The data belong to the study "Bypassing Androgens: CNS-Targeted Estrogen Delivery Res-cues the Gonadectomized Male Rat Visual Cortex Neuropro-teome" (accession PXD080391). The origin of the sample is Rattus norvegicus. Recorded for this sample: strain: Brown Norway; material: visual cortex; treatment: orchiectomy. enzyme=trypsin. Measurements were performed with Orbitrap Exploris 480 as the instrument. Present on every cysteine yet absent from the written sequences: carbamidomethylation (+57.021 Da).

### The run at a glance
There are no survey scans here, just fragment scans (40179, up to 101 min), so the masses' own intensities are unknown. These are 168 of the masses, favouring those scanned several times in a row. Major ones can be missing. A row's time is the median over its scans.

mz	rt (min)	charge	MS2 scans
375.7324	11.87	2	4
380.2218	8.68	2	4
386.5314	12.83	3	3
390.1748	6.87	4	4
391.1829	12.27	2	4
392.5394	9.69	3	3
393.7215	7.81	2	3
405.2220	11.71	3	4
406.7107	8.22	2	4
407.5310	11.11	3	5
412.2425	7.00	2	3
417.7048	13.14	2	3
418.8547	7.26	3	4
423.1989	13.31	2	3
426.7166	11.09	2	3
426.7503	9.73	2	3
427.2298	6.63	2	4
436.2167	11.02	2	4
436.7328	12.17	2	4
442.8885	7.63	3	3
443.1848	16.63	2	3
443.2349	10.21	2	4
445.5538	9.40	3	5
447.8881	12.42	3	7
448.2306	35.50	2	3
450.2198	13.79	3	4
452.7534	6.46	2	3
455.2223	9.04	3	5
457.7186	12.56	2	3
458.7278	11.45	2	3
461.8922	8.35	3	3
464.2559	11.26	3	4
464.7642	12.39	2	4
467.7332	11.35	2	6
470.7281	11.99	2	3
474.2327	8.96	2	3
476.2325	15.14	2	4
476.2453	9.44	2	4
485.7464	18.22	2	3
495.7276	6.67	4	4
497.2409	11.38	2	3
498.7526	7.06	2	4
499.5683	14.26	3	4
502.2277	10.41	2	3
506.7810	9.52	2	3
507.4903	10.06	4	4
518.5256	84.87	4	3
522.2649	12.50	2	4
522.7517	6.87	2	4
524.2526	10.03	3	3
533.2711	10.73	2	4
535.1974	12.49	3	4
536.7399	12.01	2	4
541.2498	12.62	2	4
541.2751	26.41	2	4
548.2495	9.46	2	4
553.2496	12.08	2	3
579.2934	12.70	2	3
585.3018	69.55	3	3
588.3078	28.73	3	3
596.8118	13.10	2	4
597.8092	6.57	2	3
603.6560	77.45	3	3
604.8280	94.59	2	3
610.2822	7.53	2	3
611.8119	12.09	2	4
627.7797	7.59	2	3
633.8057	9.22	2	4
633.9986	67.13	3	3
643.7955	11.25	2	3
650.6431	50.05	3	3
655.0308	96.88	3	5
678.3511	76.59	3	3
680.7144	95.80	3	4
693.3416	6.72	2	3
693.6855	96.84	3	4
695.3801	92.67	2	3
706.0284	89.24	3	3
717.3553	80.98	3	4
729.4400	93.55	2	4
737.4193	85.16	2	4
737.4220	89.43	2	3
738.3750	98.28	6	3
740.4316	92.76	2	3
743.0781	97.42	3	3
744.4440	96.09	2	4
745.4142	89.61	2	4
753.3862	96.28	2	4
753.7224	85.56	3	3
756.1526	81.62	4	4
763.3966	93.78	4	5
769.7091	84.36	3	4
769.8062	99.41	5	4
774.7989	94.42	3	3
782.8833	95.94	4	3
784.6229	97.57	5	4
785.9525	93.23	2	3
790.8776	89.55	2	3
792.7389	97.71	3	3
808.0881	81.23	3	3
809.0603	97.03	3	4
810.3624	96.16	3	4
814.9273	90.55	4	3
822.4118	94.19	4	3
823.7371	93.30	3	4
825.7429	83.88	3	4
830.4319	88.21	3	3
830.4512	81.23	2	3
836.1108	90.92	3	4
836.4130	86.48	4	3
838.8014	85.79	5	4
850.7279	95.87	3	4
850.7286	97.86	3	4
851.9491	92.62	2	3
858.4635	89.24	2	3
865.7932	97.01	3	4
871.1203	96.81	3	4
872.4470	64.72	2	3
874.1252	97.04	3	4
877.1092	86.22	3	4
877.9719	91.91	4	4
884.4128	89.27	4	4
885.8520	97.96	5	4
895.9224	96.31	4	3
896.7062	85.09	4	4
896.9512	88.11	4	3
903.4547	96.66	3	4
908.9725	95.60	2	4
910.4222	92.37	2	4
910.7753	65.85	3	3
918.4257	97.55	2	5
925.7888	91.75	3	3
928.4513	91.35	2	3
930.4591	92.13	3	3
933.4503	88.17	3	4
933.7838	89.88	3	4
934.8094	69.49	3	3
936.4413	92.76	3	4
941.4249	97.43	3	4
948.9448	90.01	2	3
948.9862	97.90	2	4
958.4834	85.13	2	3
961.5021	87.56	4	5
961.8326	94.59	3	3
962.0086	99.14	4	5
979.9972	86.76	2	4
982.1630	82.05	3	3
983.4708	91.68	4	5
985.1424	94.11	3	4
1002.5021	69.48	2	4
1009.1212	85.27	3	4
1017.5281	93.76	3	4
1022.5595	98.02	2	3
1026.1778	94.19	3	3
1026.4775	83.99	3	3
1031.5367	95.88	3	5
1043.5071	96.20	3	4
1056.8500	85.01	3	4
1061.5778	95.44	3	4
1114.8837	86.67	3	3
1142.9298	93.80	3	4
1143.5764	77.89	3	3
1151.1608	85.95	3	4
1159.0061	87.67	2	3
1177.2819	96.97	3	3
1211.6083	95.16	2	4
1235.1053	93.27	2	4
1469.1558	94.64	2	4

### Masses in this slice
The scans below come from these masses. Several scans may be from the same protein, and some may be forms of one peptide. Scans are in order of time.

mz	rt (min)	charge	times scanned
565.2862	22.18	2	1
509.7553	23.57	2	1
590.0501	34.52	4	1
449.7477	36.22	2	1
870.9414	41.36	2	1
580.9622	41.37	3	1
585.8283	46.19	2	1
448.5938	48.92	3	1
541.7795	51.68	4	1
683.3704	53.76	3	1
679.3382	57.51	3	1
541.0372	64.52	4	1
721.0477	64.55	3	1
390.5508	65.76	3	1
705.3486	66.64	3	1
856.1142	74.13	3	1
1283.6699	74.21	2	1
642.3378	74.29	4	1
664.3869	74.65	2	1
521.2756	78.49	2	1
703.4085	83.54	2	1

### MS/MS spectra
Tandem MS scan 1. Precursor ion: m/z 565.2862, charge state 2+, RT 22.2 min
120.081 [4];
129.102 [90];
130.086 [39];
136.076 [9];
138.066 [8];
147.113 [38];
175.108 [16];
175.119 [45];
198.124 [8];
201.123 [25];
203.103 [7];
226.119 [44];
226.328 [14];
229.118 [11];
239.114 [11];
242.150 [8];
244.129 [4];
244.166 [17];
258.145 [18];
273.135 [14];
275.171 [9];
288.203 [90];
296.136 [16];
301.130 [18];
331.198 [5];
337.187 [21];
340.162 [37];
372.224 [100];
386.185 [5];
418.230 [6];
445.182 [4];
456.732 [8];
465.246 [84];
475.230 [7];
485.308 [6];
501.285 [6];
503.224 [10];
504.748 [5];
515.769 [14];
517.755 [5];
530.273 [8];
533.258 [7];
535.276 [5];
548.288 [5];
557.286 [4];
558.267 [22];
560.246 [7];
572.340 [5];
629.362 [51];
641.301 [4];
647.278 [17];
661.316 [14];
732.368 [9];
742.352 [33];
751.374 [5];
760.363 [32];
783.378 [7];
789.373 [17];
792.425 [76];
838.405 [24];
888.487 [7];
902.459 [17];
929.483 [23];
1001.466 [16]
Candidates:
- KYSGGVAEYR, probability 90%
Protein: a variant or close relative of GMP reductase 1 (Gmpr, Q9Z244)
Ion assignments:
  175.12 y1
  751.37 y7
  838.41 y8
  1001.47 y9
  475.23 b5-18
  136.08 immonium Y

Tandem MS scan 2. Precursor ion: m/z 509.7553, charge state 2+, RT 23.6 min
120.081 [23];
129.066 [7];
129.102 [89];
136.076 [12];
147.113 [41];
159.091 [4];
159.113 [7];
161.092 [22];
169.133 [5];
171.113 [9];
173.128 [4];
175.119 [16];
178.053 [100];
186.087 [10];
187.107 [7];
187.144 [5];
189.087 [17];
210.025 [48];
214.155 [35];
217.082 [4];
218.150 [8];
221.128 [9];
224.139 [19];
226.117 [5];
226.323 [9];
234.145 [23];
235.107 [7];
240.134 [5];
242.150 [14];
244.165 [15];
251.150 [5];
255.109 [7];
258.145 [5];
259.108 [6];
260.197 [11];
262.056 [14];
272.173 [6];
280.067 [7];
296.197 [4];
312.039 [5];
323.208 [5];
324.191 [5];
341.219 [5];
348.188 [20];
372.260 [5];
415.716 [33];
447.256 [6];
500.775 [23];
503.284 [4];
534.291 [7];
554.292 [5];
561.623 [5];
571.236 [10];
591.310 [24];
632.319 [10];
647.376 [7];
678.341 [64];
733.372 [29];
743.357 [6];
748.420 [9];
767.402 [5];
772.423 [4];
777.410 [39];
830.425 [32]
Candidates:
- STPTENELK, probability 99%
Protein: Trafficking protein particle complex subunit 2-like protein (Trappc2l, B2RYU6)
Ion assignments:
  147.11 y1
  260.20 y2
  503.28 y4
  632.32 y5
  733.37 y6
  830.43 y7
  415.72 y7^2+
  189.09 b2
  129.10 y1-18
  161.09 a2
  258.15 a3
  571.24 internal-PTENE
Another precursor seems to contribute: QLVSGSVNSK (2+), giving y2 234.15, b2 242.15, b3 341.22, y3 348.19, y4 447.26, y5 534.29, y6 591.31, y7 678.34, y8 777.41

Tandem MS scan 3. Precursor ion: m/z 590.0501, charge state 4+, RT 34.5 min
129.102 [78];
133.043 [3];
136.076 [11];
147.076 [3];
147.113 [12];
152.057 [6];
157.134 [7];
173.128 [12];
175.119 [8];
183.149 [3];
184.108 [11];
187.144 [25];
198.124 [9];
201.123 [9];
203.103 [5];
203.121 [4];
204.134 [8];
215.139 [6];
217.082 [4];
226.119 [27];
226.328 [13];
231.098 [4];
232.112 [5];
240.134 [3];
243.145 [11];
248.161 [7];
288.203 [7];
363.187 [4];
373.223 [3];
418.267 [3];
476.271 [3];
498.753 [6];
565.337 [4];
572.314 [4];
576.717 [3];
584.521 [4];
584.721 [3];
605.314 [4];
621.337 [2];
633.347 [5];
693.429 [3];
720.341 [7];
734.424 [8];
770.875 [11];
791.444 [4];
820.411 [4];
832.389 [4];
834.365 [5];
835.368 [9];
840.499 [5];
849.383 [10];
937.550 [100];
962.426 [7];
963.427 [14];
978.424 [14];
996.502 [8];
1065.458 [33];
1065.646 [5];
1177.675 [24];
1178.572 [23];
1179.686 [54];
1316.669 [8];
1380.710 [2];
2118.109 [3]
Candidates: unassigned
A peptide near this m/z would explain some peaks: ISEEDELDTK (2+), giving y1 147.11, b2 201.12, y2 248.16, y3 363.19, y4 476.27, y5 605.31, y6 720.34, y7 849.38, y8 978.42, y9 1065.46

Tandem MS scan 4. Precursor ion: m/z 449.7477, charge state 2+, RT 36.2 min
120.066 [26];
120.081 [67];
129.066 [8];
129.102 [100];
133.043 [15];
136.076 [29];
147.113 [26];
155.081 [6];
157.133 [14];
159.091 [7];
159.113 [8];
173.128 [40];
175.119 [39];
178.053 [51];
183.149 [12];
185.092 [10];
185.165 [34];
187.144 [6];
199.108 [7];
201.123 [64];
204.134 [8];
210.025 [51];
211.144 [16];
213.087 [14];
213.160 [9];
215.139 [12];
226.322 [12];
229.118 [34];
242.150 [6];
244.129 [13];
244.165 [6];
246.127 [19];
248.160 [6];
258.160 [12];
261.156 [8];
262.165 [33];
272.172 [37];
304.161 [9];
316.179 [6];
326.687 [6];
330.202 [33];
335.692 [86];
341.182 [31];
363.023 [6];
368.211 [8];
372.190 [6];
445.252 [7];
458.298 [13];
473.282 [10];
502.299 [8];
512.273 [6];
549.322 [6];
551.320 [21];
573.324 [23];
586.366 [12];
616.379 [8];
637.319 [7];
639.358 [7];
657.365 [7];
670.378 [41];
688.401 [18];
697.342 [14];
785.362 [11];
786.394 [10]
Candidates:
- LDPDKPLT, probability 98%
Protein: Acyl-coenzyme A thioesterase THEM4 (Them4, Q566R0)
Ion assignments:
  120.07 y1
  330.20 y3
  458.30 y4
  573.32 y5
  670.38 y6
  335.69 y6^2+
  229.12 b2
  215.14 y2-18
  326.69 y6-18^2+
  201.12 a2
  341.18 internal-PDK
  551.32 internal-PDKPL

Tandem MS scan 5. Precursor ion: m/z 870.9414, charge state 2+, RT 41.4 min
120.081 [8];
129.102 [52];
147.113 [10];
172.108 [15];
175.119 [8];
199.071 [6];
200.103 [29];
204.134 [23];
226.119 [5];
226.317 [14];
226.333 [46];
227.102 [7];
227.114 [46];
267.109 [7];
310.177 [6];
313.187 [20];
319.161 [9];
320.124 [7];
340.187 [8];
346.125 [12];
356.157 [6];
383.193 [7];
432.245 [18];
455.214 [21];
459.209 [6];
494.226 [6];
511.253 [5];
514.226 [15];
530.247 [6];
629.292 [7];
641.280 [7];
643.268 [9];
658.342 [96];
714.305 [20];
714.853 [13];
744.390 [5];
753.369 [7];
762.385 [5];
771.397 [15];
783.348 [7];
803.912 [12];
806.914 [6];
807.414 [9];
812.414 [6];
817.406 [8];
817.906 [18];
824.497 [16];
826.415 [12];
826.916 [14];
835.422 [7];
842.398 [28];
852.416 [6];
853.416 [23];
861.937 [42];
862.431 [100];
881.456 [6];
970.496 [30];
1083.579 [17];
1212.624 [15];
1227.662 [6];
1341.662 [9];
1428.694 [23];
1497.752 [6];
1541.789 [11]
Candidates:
- QALSEEIKKAEGTEHA, probability 99%
Protein: Guanylate kinase (Guk1, A6HEY0)
Ion assignments:
  227.11 y2
  356.16 y3
  514.23 y5
  643.27 y6
  714.31 y7
  842.40 y8
  970.50 y9
  1083.58 y10
  1212.62 y11
  1341.66 y12
  1428.69 y13
  714.85 y13^2+
  1541.79 y14
  806.91 y15^2+
  200.10 b2
  313.19 b3
  1227.66 b11
  826.42 b15^2+
  762.39 y14-18^2+
  383.19 b4-17
  511.25 b5-18
  641.28 b6-17
  1497.75 b14-17
  817.41 b15-18^2+
  817.91 b15-17^2+
  172.11 a2
  861.94 prec-18^2+
  862.43 prec-17^2+
  267.11 internal-EH
  346.13 internal-SEE
  459.21 internal-LSEE
  807.41 y15^2+ isotope
  826.92 b15^2+ isotope

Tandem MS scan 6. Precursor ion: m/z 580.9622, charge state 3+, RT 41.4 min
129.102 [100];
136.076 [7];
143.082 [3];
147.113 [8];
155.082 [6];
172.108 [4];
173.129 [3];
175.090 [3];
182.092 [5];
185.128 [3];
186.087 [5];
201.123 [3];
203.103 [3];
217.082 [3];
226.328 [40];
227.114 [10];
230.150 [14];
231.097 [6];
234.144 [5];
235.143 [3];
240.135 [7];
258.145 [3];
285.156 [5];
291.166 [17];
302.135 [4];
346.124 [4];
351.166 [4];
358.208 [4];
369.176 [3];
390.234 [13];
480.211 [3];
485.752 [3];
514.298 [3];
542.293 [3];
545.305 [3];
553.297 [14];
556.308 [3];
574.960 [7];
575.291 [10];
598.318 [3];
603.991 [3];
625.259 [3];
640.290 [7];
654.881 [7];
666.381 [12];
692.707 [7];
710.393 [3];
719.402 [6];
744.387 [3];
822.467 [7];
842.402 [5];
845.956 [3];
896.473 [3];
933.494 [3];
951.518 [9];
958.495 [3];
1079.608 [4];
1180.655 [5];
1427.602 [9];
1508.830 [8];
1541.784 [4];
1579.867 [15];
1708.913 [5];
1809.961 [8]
The same neutral mass as scan 5, at another charge and at about the same time. Shared peaks include that scan's y2, y8 and y14.
Candidates:
- QALSEEIKKAEGTEHA, probability 90%
Protein: Guanylate kinase (Guk1, A6HEY0)
Ion assignments:
  227.11 y2
  842.40 y8
  485.75 y9^2+
  542.29 y10^2+
  1541.78 y14
  514.30 b9^2+
  625.26 y6-18
  182.09 b2-18
  640.29 b6-18
  172.11 a2
  574.96 prec-18^3+
  575.29 prec-17^3+

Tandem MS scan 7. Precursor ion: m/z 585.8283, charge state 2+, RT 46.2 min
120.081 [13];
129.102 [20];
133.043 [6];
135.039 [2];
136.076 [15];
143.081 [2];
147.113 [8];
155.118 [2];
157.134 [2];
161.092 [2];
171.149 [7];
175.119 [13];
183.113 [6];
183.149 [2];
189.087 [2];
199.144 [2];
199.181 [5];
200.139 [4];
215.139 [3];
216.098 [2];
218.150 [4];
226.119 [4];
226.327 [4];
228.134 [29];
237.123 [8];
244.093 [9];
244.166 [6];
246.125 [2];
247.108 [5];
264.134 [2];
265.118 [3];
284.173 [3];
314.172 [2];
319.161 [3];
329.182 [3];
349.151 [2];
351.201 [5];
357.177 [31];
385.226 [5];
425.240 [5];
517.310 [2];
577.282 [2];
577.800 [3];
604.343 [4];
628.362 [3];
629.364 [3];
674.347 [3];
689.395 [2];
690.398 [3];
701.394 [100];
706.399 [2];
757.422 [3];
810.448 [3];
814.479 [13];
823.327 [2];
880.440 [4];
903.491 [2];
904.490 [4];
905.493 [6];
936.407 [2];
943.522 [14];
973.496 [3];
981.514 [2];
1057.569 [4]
Candidates:
- LNELPSTLQR, probability 99%
Protein: Numb-like protein (Numbl, A1L1I3)
Ion assignments:
  175.12 y1
  517.31 y4
  604.34 y5
  701.39 y6
  351.20 y6^2+
  814.48 y7
  943.52 y8
  1057.57 y9
  228.13 b2
  357.18 b3
  200.14 a2
  329.18 a3
  161.09 internal-ST-28
  189.09 internal-ST
  215.14 internal-TL
  216.10 internal-NE-28
  244.09 internal-NE

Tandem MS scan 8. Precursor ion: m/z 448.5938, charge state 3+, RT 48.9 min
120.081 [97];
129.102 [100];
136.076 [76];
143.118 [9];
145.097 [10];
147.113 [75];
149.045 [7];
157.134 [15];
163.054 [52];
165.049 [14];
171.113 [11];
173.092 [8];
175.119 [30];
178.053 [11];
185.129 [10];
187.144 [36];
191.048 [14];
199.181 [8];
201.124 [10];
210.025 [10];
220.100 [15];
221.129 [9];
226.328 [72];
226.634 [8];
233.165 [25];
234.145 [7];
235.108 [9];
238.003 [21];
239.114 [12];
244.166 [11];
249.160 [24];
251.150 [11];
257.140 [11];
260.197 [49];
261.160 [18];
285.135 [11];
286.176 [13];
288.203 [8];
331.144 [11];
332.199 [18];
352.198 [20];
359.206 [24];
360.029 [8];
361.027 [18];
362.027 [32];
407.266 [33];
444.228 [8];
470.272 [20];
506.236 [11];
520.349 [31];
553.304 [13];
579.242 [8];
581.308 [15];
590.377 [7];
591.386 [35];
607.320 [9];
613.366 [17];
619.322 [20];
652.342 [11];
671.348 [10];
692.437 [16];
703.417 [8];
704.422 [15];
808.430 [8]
Candidates:
- TLHTQATALFIK, probability 99%
Protein: Acyl-coenzyme A thioesterase THEM4 (Them4, Q566R0)
Ion assignments:
  147.11 y1
  260.20 y2
  407.27 y3
  520.35 y4
  591.39 y5
  692.44 y6
  352.20 b3
  581.31 b5
  652.34 b6
  129.10 y1-18
  187.14 a2
  286.18 internal-TAL
  332.20 internal-ALF
  120.08 immonium F

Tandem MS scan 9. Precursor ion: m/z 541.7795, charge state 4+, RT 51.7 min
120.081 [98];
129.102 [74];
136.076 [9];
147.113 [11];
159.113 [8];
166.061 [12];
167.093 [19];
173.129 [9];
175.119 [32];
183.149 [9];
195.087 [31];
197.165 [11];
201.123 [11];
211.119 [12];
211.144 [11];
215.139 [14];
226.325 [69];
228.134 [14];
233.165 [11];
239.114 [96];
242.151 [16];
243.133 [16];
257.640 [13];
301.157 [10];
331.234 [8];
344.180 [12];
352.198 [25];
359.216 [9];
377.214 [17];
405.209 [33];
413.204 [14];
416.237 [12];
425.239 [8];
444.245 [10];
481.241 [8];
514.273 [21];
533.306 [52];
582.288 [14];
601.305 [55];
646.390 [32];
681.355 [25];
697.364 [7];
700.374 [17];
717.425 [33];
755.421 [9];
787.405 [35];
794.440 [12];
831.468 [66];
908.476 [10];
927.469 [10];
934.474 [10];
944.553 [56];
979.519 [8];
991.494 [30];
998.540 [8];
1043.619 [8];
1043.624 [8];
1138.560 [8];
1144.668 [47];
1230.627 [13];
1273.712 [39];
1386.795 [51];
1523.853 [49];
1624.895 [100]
Candidates:
- KLFQEHGSVFGFSVSHTTR, probability 99%
Protein: Guanylate kinase (Guk1, A6HEY0)
Ion assignments:
  175.12 y1
  377.21 y3
  514.27 y4
  257.64 y4^2+
  601.31 y5
  301.16 y5^2+
  700.37 y6
  787.41 y7
  934.47 y8
  991.49 y9
  1138.56 y10
  927.47 b8
  1230.63 b11
  120.08 immonium F
Another precursor seems to contribute: THIETVINALKTER (3+), giving b2 239.11, b3 352.20, y3 405.21, b4 481.24, y4 533.31, b5 582.29, y5 646.39, b6 681.36, y6 717.43, b7 794.44, y7 831.47, y8 944.55, b9 979.52, y9 1043.62, y10 1144.67, y11 1273.71, y12 1386.80, y13 1523.85

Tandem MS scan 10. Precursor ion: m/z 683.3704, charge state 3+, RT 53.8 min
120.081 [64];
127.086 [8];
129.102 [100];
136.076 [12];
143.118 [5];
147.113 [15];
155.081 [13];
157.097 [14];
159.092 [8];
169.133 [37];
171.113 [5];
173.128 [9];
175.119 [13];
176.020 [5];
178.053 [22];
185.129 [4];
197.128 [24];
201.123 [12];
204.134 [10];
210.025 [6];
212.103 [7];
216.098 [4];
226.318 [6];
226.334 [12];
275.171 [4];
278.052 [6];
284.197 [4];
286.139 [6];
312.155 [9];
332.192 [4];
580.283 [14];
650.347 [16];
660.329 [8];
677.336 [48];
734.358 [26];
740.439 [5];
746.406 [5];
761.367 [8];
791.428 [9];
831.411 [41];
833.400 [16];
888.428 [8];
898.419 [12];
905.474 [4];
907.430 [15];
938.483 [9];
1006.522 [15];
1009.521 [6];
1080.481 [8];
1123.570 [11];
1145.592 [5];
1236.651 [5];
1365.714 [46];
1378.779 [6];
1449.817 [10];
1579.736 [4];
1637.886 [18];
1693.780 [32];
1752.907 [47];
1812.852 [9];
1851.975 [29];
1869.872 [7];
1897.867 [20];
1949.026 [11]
Candidates:
- VPVDGMAGPRPVVLSGPSGAGK, probability 99%
Protein: Guanylate kinase (Guk1, A6HEY0)
Ion assignments:
  147.11 y1
  204.13 y2
  275.17 y3
  332.19 y4
  660.33 y8
  1378.78 y15
  1449.82 y16
  1637.89 y18
  1752.91 y19
  1851.98 y20
  1949.03 y21
  650.35 y21^3+
  197.13 b2
  129.10 y1-18
  169.13 a2
  216.10 internal-SGA
  312.16 internal-PVD

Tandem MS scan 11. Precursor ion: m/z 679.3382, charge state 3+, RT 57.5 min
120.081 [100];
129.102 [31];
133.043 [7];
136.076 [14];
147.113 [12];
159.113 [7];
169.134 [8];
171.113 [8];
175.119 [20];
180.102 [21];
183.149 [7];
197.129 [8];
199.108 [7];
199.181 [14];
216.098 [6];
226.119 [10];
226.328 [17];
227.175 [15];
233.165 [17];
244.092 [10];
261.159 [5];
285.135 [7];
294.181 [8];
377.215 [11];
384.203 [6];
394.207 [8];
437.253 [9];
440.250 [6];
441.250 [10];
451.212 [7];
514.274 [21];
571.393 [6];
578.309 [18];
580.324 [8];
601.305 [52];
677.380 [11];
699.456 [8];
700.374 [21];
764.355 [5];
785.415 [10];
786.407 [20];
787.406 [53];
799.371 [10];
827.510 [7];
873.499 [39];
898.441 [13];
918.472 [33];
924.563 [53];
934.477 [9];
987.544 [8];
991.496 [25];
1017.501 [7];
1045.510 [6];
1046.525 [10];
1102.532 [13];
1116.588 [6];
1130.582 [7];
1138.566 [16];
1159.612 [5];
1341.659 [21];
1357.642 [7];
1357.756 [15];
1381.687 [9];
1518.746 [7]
Against scan 9, this peptide measures about 128.10 Da lighter. Shared peaks include scan 9's y3, y4, y5, y6, y7, y8, y9 and y10. Moved by the same mass: scan 9's b8 to 799.37 (b7 here), b11 to 1102.53 (b10 here).
Candidates:
- LFQEHGSVFGFSVSHTTR, probability 99%
Protein: Guanylate kinase (Guk1, A6HEY0)
Ion assignments:
  175.12 y1
  377.22 y3
  514.27 y4
  601.31 y5
  700.37 y6
  787.41 y7
  394.21 y7^2+
  934.48 y8
  991.50 y9
  1138.57 y10
  1381.69 y13
  1518.75 y14
  261.16 b2
  799.37 b7
  898.44 b8
  1045.51 b9
  1102.53 b10
  233.17 a2
  120.08 immonium F

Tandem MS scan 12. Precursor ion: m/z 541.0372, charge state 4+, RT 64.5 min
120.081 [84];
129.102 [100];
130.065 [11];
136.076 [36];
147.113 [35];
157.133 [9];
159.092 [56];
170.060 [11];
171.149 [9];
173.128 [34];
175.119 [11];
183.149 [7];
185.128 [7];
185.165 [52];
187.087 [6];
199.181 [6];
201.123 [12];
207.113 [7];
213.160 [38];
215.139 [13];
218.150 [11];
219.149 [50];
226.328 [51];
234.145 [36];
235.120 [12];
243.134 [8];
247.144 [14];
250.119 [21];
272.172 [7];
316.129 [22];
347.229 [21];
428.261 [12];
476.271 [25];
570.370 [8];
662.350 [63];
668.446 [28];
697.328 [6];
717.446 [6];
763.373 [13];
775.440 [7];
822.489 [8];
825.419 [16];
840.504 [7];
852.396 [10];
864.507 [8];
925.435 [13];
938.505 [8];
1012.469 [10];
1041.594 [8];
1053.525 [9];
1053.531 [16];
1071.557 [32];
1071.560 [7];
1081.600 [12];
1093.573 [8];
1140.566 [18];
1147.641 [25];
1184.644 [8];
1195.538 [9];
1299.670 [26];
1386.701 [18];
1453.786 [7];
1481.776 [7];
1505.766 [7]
Candidates:
- FVKGDARPAEIDSLWEISK, probability 99%
Protein: NADH dehydrogenase [ubiquinone] flavoprotein 1, mitochondrial (Ndufv1, A0A8I6ALF5)
Ion assignments:
  147.11 y1
  234.15 y2
  347.23 y3
  476.27 y4
  662.35 y5
  775.44 y6
  247.14 b2
  1071.56 b10
  1184.64 b11
  1299.67 b12
  1386.70 b13
  129.10 y1-18
  1481.78 b14-18
  219.15 a2
  120.08 immonium F
  159.09 immonium W

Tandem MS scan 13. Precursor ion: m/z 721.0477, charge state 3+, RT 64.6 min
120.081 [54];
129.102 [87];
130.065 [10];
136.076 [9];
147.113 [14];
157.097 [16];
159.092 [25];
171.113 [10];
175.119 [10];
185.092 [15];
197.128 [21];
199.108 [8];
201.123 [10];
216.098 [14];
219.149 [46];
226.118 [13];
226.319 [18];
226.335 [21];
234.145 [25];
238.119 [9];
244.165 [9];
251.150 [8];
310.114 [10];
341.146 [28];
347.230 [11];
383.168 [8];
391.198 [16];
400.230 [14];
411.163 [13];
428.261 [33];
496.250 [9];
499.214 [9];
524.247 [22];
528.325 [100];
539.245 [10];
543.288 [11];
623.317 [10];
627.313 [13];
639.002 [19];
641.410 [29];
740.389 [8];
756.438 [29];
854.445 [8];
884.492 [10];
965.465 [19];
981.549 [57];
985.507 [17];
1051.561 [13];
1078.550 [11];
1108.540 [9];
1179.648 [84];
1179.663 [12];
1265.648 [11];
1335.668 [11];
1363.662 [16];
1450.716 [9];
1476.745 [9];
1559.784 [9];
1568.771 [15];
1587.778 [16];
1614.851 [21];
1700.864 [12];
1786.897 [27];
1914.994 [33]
Candidates:
- FVKGDARPAEIDSLWEISK, probability 40%
Protein: NADH dehydrogenase [ubiquinone] flavoprotein 1, mitochondrial (Ndufv1, A0A8I6ALF5), if the peptide is right
Ion assignments:
  147.11 y1
  234.15 y2
  347.23 y3
  1614.85 y14
  1786.90 y16
  1914.99 y17
  639.00 y17^3+
  129.10 y1-18
  854.45 b8-17
  219.15 a2
  120.08 immonium F
  159.09 immonium W

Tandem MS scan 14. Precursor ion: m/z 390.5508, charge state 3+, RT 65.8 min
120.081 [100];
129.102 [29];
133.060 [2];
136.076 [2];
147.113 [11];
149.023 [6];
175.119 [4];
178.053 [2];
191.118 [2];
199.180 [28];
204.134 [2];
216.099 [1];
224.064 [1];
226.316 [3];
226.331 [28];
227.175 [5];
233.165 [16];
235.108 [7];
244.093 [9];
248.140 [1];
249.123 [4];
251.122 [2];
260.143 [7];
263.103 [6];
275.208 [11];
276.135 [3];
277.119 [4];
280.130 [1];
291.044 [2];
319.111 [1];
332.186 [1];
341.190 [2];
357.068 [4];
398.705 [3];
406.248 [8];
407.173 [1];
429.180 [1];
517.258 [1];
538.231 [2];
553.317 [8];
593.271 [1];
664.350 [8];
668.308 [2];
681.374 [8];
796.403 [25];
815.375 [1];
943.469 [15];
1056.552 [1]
Candidates:
- LLFDQFMKK, probability 99%
Protein: Acyl-coenzyme A thioesterase THEM4 (Them4, Q566R0)
Ion assignments:
  147.11 y1
  275.21 y2
  406.25 y3
  553.32 y4
  681.37 y5
  341.19 y5^2+
  796.40 y6
  398.71 y6^2+
  943.47 y7
  1056.55 y8
  227.18 b2
  129.10 y1-18
  664.35 y5-17
  199.18 a2
  216.10 internal-DQ-28
  235.11 internal-FD-28
  244.09 internal-DQ
  248.14 internal-QF-28
  260.14 internal-MK
  263.10 internal-FD
  276.14 internal-QF
  407.17 internal-QFM
  538.23 internal-FDQF
  120.08 immonium F

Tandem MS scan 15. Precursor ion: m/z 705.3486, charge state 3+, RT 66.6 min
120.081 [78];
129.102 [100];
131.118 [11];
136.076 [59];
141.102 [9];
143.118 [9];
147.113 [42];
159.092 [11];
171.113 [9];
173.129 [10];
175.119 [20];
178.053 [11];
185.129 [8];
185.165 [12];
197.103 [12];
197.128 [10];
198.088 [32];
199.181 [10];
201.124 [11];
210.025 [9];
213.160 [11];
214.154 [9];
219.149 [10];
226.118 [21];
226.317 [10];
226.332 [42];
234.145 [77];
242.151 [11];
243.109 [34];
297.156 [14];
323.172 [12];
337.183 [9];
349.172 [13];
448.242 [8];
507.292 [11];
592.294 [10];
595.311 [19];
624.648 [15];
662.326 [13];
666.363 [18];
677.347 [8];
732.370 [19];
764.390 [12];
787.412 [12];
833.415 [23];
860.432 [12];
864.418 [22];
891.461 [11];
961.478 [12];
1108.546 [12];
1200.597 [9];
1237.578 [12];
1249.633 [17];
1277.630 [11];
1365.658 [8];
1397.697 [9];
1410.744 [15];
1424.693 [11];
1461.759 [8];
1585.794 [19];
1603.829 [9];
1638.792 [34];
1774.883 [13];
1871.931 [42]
Candidates:
- QNPPQALQEFQTHFVDSK, probability 99%
Protein: Acyl-coenzyme A thioesterase THEM4 (Them4, Q566R0)
Ion assignments:
  147.11 y1
  234.15 y2
  349.17 y3
  448.24 y4
  595.31 y5
  732.37 y6
  833.42 y7
  961.48 y8
  1108.55 y9
  1237.58 y10
  1365.66 y11
  1774.88 y15
  592.29 y15^3+
  1871.93 y16
  624.65 y16^3+
  243.11 b2
  129.10 y1-18
  860.43 b8-17
  297.16 internal-PQA
  323.17 internal-PPQ
  507.29 internal-PPQAL
  120.08 immonium F

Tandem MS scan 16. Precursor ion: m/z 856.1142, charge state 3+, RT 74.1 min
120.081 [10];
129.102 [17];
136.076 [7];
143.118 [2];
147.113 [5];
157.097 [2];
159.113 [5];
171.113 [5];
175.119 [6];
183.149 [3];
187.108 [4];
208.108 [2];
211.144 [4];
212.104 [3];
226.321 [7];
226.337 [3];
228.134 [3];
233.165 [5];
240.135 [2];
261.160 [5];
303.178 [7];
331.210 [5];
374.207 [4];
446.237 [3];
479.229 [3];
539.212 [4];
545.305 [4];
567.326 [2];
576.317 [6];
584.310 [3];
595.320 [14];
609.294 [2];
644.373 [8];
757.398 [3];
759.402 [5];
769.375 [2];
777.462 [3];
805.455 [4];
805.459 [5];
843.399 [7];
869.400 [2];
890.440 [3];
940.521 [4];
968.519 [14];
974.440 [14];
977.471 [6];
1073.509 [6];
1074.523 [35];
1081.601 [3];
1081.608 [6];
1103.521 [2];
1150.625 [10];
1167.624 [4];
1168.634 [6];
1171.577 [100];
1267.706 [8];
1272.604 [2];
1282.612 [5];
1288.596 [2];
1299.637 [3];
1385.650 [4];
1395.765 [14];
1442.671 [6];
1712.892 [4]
Candidates:
- KTDLHPIYISVQPPSMDVLEQR, probability 99%
Protein: Guanylate kinase (Guk1, A6HEY0)
Ion assignments:
  175.12 y1
  303.18 y2
  545.31 y4
  644.37 y5
  759.40 y6
  890.44 y7
  977.47 y8
  1074.52 y9
  1171.58 y10
  1299.64 y11
  595.32 b5
  805.46 b7
  968.52 b8
  1081.60 b9
  1168.63 b10
  1267.71 b11
  1395.77 b12
  1282.61 y11-17
  1150.63 b10-18
  567.33 a5
  777.46 a7
  940.52 a8
  159.11 internal-SV-28
  183.15 internal-PI-28
  187.11 internal-SV
  211.14 internal-PI
  228.13 internal-VQ
  374.21 internal-PIY
  136.08 immonium Y

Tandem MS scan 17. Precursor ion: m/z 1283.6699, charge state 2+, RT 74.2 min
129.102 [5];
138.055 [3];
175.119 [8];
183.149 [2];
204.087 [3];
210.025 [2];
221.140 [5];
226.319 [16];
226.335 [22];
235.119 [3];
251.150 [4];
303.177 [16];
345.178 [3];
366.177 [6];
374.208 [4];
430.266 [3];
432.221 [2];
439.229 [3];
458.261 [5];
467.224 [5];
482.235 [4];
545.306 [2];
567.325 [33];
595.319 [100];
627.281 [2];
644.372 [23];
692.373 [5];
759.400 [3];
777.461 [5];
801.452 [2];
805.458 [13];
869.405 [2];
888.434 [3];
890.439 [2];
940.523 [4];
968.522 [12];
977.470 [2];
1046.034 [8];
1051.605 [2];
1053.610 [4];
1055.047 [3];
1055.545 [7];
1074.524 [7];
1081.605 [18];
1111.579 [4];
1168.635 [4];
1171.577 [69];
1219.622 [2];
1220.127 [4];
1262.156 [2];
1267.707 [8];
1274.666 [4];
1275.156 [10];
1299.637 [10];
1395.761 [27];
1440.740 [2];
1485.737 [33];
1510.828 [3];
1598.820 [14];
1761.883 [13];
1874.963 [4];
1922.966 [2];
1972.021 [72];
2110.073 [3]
Same neutral mass as scan 16, at another charge and at about the same time. Shared peaks include that scan's y4, y5, y6, y7, y8, y9, y10 and y11.
Candidates:
- KTDLHPIYISVQPPSMDVLEQR, probability 99%
Protein: Guanylate kinase (Guk1, A6HEY0)
Ion assignments:
  175.12 y1
  303.18 y2
  432.22 y3
  545.31 y4
  644.37 y5
  759.40 y6
  890.44 y7
  977.47 y8
  1074.52 y9
  1171.58 y10
  1299.64 y11
  1485.74 y13
  1598.82 y14
  1761.88 y15
  1874.96 y16
  1972.02 y17
  1055.05 y18^2+
  1111.58 y19^2+
  1219.62 y21^2+
  345.18 b3
  458.26 b4
  595.32 b5
  692.37 b6
  805.46 b7
  968.52 b8
  1081.61 b9
  1168.64 b10
  1267.71 b11
  1395.76 b12
  1922.97 b17
  1046.03 y18-18^2+
  430.27 a4
  567.33 a5
  777.46 a7
  940.52 a8
  1053.61 a9
  1274.67 prec-18^2+
  1275.16 prec-17^2+
  235.12 internal-HP
  251.15 internal-LH
  366.18 internal-DLH
  374.21 internal-PIY
  467.22 internal-TDLH
  627.28 internal-PPSMDV
  1055.55 y18^2+ isotope
  1220.13 y21^2+ isotope

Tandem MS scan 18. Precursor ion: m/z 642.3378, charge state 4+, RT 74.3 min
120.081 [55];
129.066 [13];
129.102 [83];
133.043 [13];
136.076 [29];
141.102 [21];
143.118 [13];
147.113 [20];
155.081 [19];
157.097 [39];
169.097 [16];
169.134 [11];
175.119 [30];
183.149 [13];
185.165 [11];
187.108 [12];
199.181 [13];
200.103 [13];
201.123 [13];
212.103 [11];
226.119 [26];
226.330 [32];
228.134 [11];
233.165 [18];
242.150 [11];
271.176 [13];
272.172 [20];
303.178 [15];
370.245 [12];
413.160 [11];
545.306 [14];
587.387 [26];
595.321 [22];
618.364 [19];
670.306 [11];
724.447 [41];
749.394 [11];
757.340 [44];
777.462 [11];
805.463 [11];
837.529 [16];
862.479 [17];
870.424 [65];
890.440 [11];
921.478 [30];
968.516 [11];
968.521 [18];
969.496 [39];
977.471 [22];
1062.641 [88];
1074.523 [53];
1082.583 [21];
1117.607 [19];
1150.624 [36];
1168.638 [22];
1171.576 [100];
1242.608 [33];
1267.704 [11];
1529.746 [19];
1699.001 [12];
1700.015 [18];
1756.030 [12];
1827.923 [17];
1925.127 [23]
Same neutral mass as scan 16, in a different charge state and at about the same time. The peaks in common include scan 16's b11, y1, y2, y4, y7, y8, y9 and y10.
Candidates:
- KTDLHPIYISVQPPSMDVLEQR, probability 99%
Protein: Guanylate kinase (Guk1, A6HEY0)
Ion assignments:
  175.12 y1
  303.18 y2
  545.31 y4
  890.44 y7
  977.47 y8
  1074.52 y9
  1171.58 y10
  595.32 b5
  805.46 b7
  968.52 b8
  1168.64 b10
  1267.70 b11
  1150.62 b10-18
  777.46 a7
  136.08 immonium Y

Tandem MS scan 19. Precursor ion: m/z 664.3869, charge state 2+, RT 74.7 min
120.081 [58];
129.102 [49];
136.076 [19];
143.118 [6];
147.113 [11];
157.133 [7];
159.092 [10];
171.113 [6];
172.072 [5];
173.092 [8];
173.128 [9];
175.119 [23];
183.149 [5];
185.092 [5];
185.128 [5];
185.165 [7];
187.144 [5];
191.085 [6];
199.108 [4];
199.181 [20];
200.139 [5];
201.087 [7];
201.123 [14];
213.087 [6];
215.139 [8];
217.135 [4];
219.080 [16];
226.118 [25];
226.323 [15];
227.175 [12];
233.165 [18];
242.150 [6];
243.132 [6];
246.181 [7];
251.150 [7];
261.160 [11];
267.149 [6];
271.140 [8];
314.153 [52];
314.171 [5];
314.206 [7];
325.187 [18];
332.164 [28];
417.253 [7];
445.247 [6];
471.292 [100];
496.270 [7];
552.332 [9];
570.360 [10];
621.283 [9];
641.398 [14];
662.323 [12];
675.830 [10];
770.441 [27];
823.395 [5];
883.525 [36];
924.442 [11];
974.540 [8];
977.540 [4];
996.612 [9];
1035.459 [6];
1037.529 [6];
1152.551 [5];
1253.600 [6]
Candidates:
- MSLILEAVPQVK, probability 99%
Protein: GMP reductase 1 (Gmpr, Q9Z244)
Ion assignments:
  147.11 y1
  246.18 y2
  471.29 y4
  570.36 y5
  641.40 y6
  770.44 y7
  883.53 y8
  996.61 y9
  219.08 b2
  332.16 b3
  445.25 b4
  129.10 y1-18
  314.15 b3-18
  191.09 a2
  314.17 internal-LEA
  314.21 internal-SLI
  325.19 internal-VPQ
Another precursor seems to contribute: LFVGNLPTDITEEDFKR (3+), giving y1 175.12, b2 261.16, b4 417.25, y6 823.40, y7 924.44, y8 1037.53, y9 1152.55, y10 1253.60

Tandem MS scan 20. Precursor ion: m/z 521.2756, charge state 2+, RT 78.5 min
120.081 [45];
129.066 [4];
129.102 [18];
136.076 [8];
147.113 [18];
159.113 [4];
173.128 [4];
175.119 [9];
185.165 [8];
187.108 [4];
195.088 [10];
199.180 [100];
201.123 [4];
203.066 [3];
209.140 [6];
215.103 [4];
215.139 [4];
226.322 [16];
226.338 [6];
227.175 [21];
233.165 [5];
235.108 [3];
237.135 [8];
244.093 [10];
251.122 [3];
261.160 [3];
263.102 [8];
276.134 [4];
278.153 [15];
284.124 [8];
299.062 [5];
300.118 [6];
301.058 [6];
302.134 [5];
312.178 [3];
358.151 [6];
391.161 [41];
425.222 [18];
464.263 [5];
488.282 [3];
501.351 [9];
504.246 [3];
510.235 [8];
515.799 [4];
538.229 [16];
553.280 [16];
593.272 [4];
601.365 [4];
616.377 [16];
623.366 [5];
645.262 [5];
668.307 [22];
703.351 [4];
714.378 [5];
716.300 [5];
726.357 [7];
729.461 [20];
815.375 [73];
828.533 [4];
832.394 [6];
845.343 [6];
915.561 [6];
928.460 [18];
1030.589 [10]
Compared with scan 14, this peptide measures about 128.09 Da lighter. Shared peaks include that scan's b2 and y1. Moved by the same mass: that scan's y3 to 278.15 (y2 here), y4 to 425.22 (y3 here), y5 to 553.28 (y4 here), y6 to 668.31 (y5 here), y7 to 815.38 (y6 here).
Candidates:
- LLFDQFMK, probability 99%
Protein: Acyl-coenzyme A thioesterase THEM4 (Them4, Q566R0)
Ion assignments:
  147.11 y1
  278.15 y2
  425.22 y3
  553.28 y4
  668.31 y5
  815.38 y6
  928.46 y7
  227.18 b2
  129.10 y1-18
  199.18 a2
  233.17 internal-LF-28
  235.11 internal-FD-28
  244.09 internal-DQ
  261.16 internal-LF
  263.10 internal-FD
  276.13 internal-QF
  391.16 internal-FDQ
  504.25 internal-LFDQ
  538.23 internal-FDQF
  120.08 immonium F

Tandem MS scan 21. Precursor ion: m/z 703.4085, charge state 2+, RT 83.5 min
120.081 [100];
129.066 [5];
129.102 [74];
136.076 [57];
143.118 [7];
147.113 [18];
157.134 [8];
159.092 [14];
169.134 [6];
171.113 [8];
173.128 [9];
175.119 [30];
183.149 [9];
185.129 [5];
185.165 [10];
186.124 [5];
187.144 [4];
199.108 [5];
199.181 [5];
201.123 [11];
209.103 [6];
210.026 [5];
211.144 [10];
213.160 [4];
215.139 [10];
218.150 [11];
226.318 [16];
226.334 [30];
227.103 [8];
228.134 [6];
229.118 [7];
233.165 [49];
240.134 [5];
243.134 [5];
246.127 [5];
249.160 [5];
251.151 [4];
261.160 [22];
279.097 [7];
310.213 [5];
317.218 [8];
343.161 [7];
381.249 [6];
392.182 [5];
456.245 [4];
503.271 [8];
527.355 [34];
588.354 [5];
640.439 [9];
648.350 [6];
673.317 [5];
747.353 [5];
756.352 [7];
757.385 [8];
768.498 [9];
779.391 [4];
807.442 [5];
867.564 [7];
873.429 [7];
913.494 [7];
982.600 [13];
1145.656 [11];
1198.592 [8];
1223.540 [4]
Candidates:
- FLYDVQLPIVAK, probability 99%
Protein: Monofunctional C1-tetrahydrofolate synthase, mitochondrial (Mthfd1l, B2GUZ3)
Ion assignments:
  147.11 y1
  218.15 y2
  317.22 y3
  527.36 y5
  640.44 y6
  768.50 y7
  867.56 y8
  982.60 y9
  1145.66 y10
  261.16 b2
  129.10 y1-18
  201.12 y2-17
  233.17 a2
  143.12 internal-VA-28
  171.11 internal-VA
  183.15 internal-LP-28
  185.17 internal-IV-28
  211.14 internal-LP
  213.16 internal-IV
  228.13 internal-VQ
  279.10 internal-YD
  310.21 internal-PIV
  343.16 internal-DVQ
  381.25 internal-PIVA
  392.18 internal-LYD
  456.25 internal-DVQL
  120.08 immonium F
  136.08 immonium Y

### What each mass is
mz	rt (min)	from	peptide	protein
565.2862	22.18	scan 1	KYSGGVAEYR	a variant or close relative of Gmpr
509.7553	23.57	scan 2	STPTENELK	Trappc2l
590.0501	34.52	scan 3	not assigned	-
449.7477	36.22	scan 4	LDPDKPLT	Them4
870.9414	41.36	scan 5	QALSEEIKKAEGTEHA	Guk1
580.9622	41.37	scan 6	QALSEEIKKAEGTEHA	Guk1
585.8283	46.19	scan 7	LNELPSTLQR	Numbl
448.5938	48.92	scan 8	TLHTQATALFIK	Them4
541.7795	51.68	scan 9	KLFQEHGSVFGFSVSHTTR	Guk1
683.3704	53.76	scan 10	VPVDGMAGPRPVVLSGPSGAGK	Guk1
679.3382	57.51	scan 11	LFQEHGSVFGFSVSHTTR	Guk1
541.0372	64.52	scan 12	FVKGDARPAEIDSLWEISK	Ndufv1
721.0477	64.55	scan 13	FVKGDARPAEIDSLWEISK (only a guess)	Ndufv1, if the peptide is right
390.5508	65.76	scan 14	LLFDQFMKK	Them4
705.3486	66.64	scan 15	QNPPQALQEFQTHFVDSK	Them4
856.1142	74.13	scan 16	KTDLHPIYISVQPPSMDVLEQR	Guk1
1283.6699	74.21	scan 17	KTDLHPIYISVQPPSMDVLEQR	Guk1
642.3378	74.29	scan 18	KTDLHPIYISVQPPSMDVLEQR	Guk1
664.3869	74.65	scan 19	MSLILEAVPQVK	Gmpr
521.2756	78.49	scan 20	LLFDQFMK	Them4
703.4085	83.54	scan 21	FLYDVQLPIVAK	Mthfd1l

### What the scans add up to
- Scans 1 and 19: 2 peptides of GMP reductase 1 (Gmpr, Q9Z244) or of its close relatives.
- Scans 4, 8, 14, 15 and 20: 5 peptides of Acyl-coenzyme A thioesterase THEM4 (Them4, Q566R0). These scans cover residues 50-58, 72-89 and 211-230 of its 230 residues.
- Scans 5, 6, 9, 10, 11, 16, 17 and 18: 5 peptides of Guanylate kinase (Guk1, A6HEY0). These scans cover residues 17-38, 44-62, 133-154 and 204-219 of its 219 residues.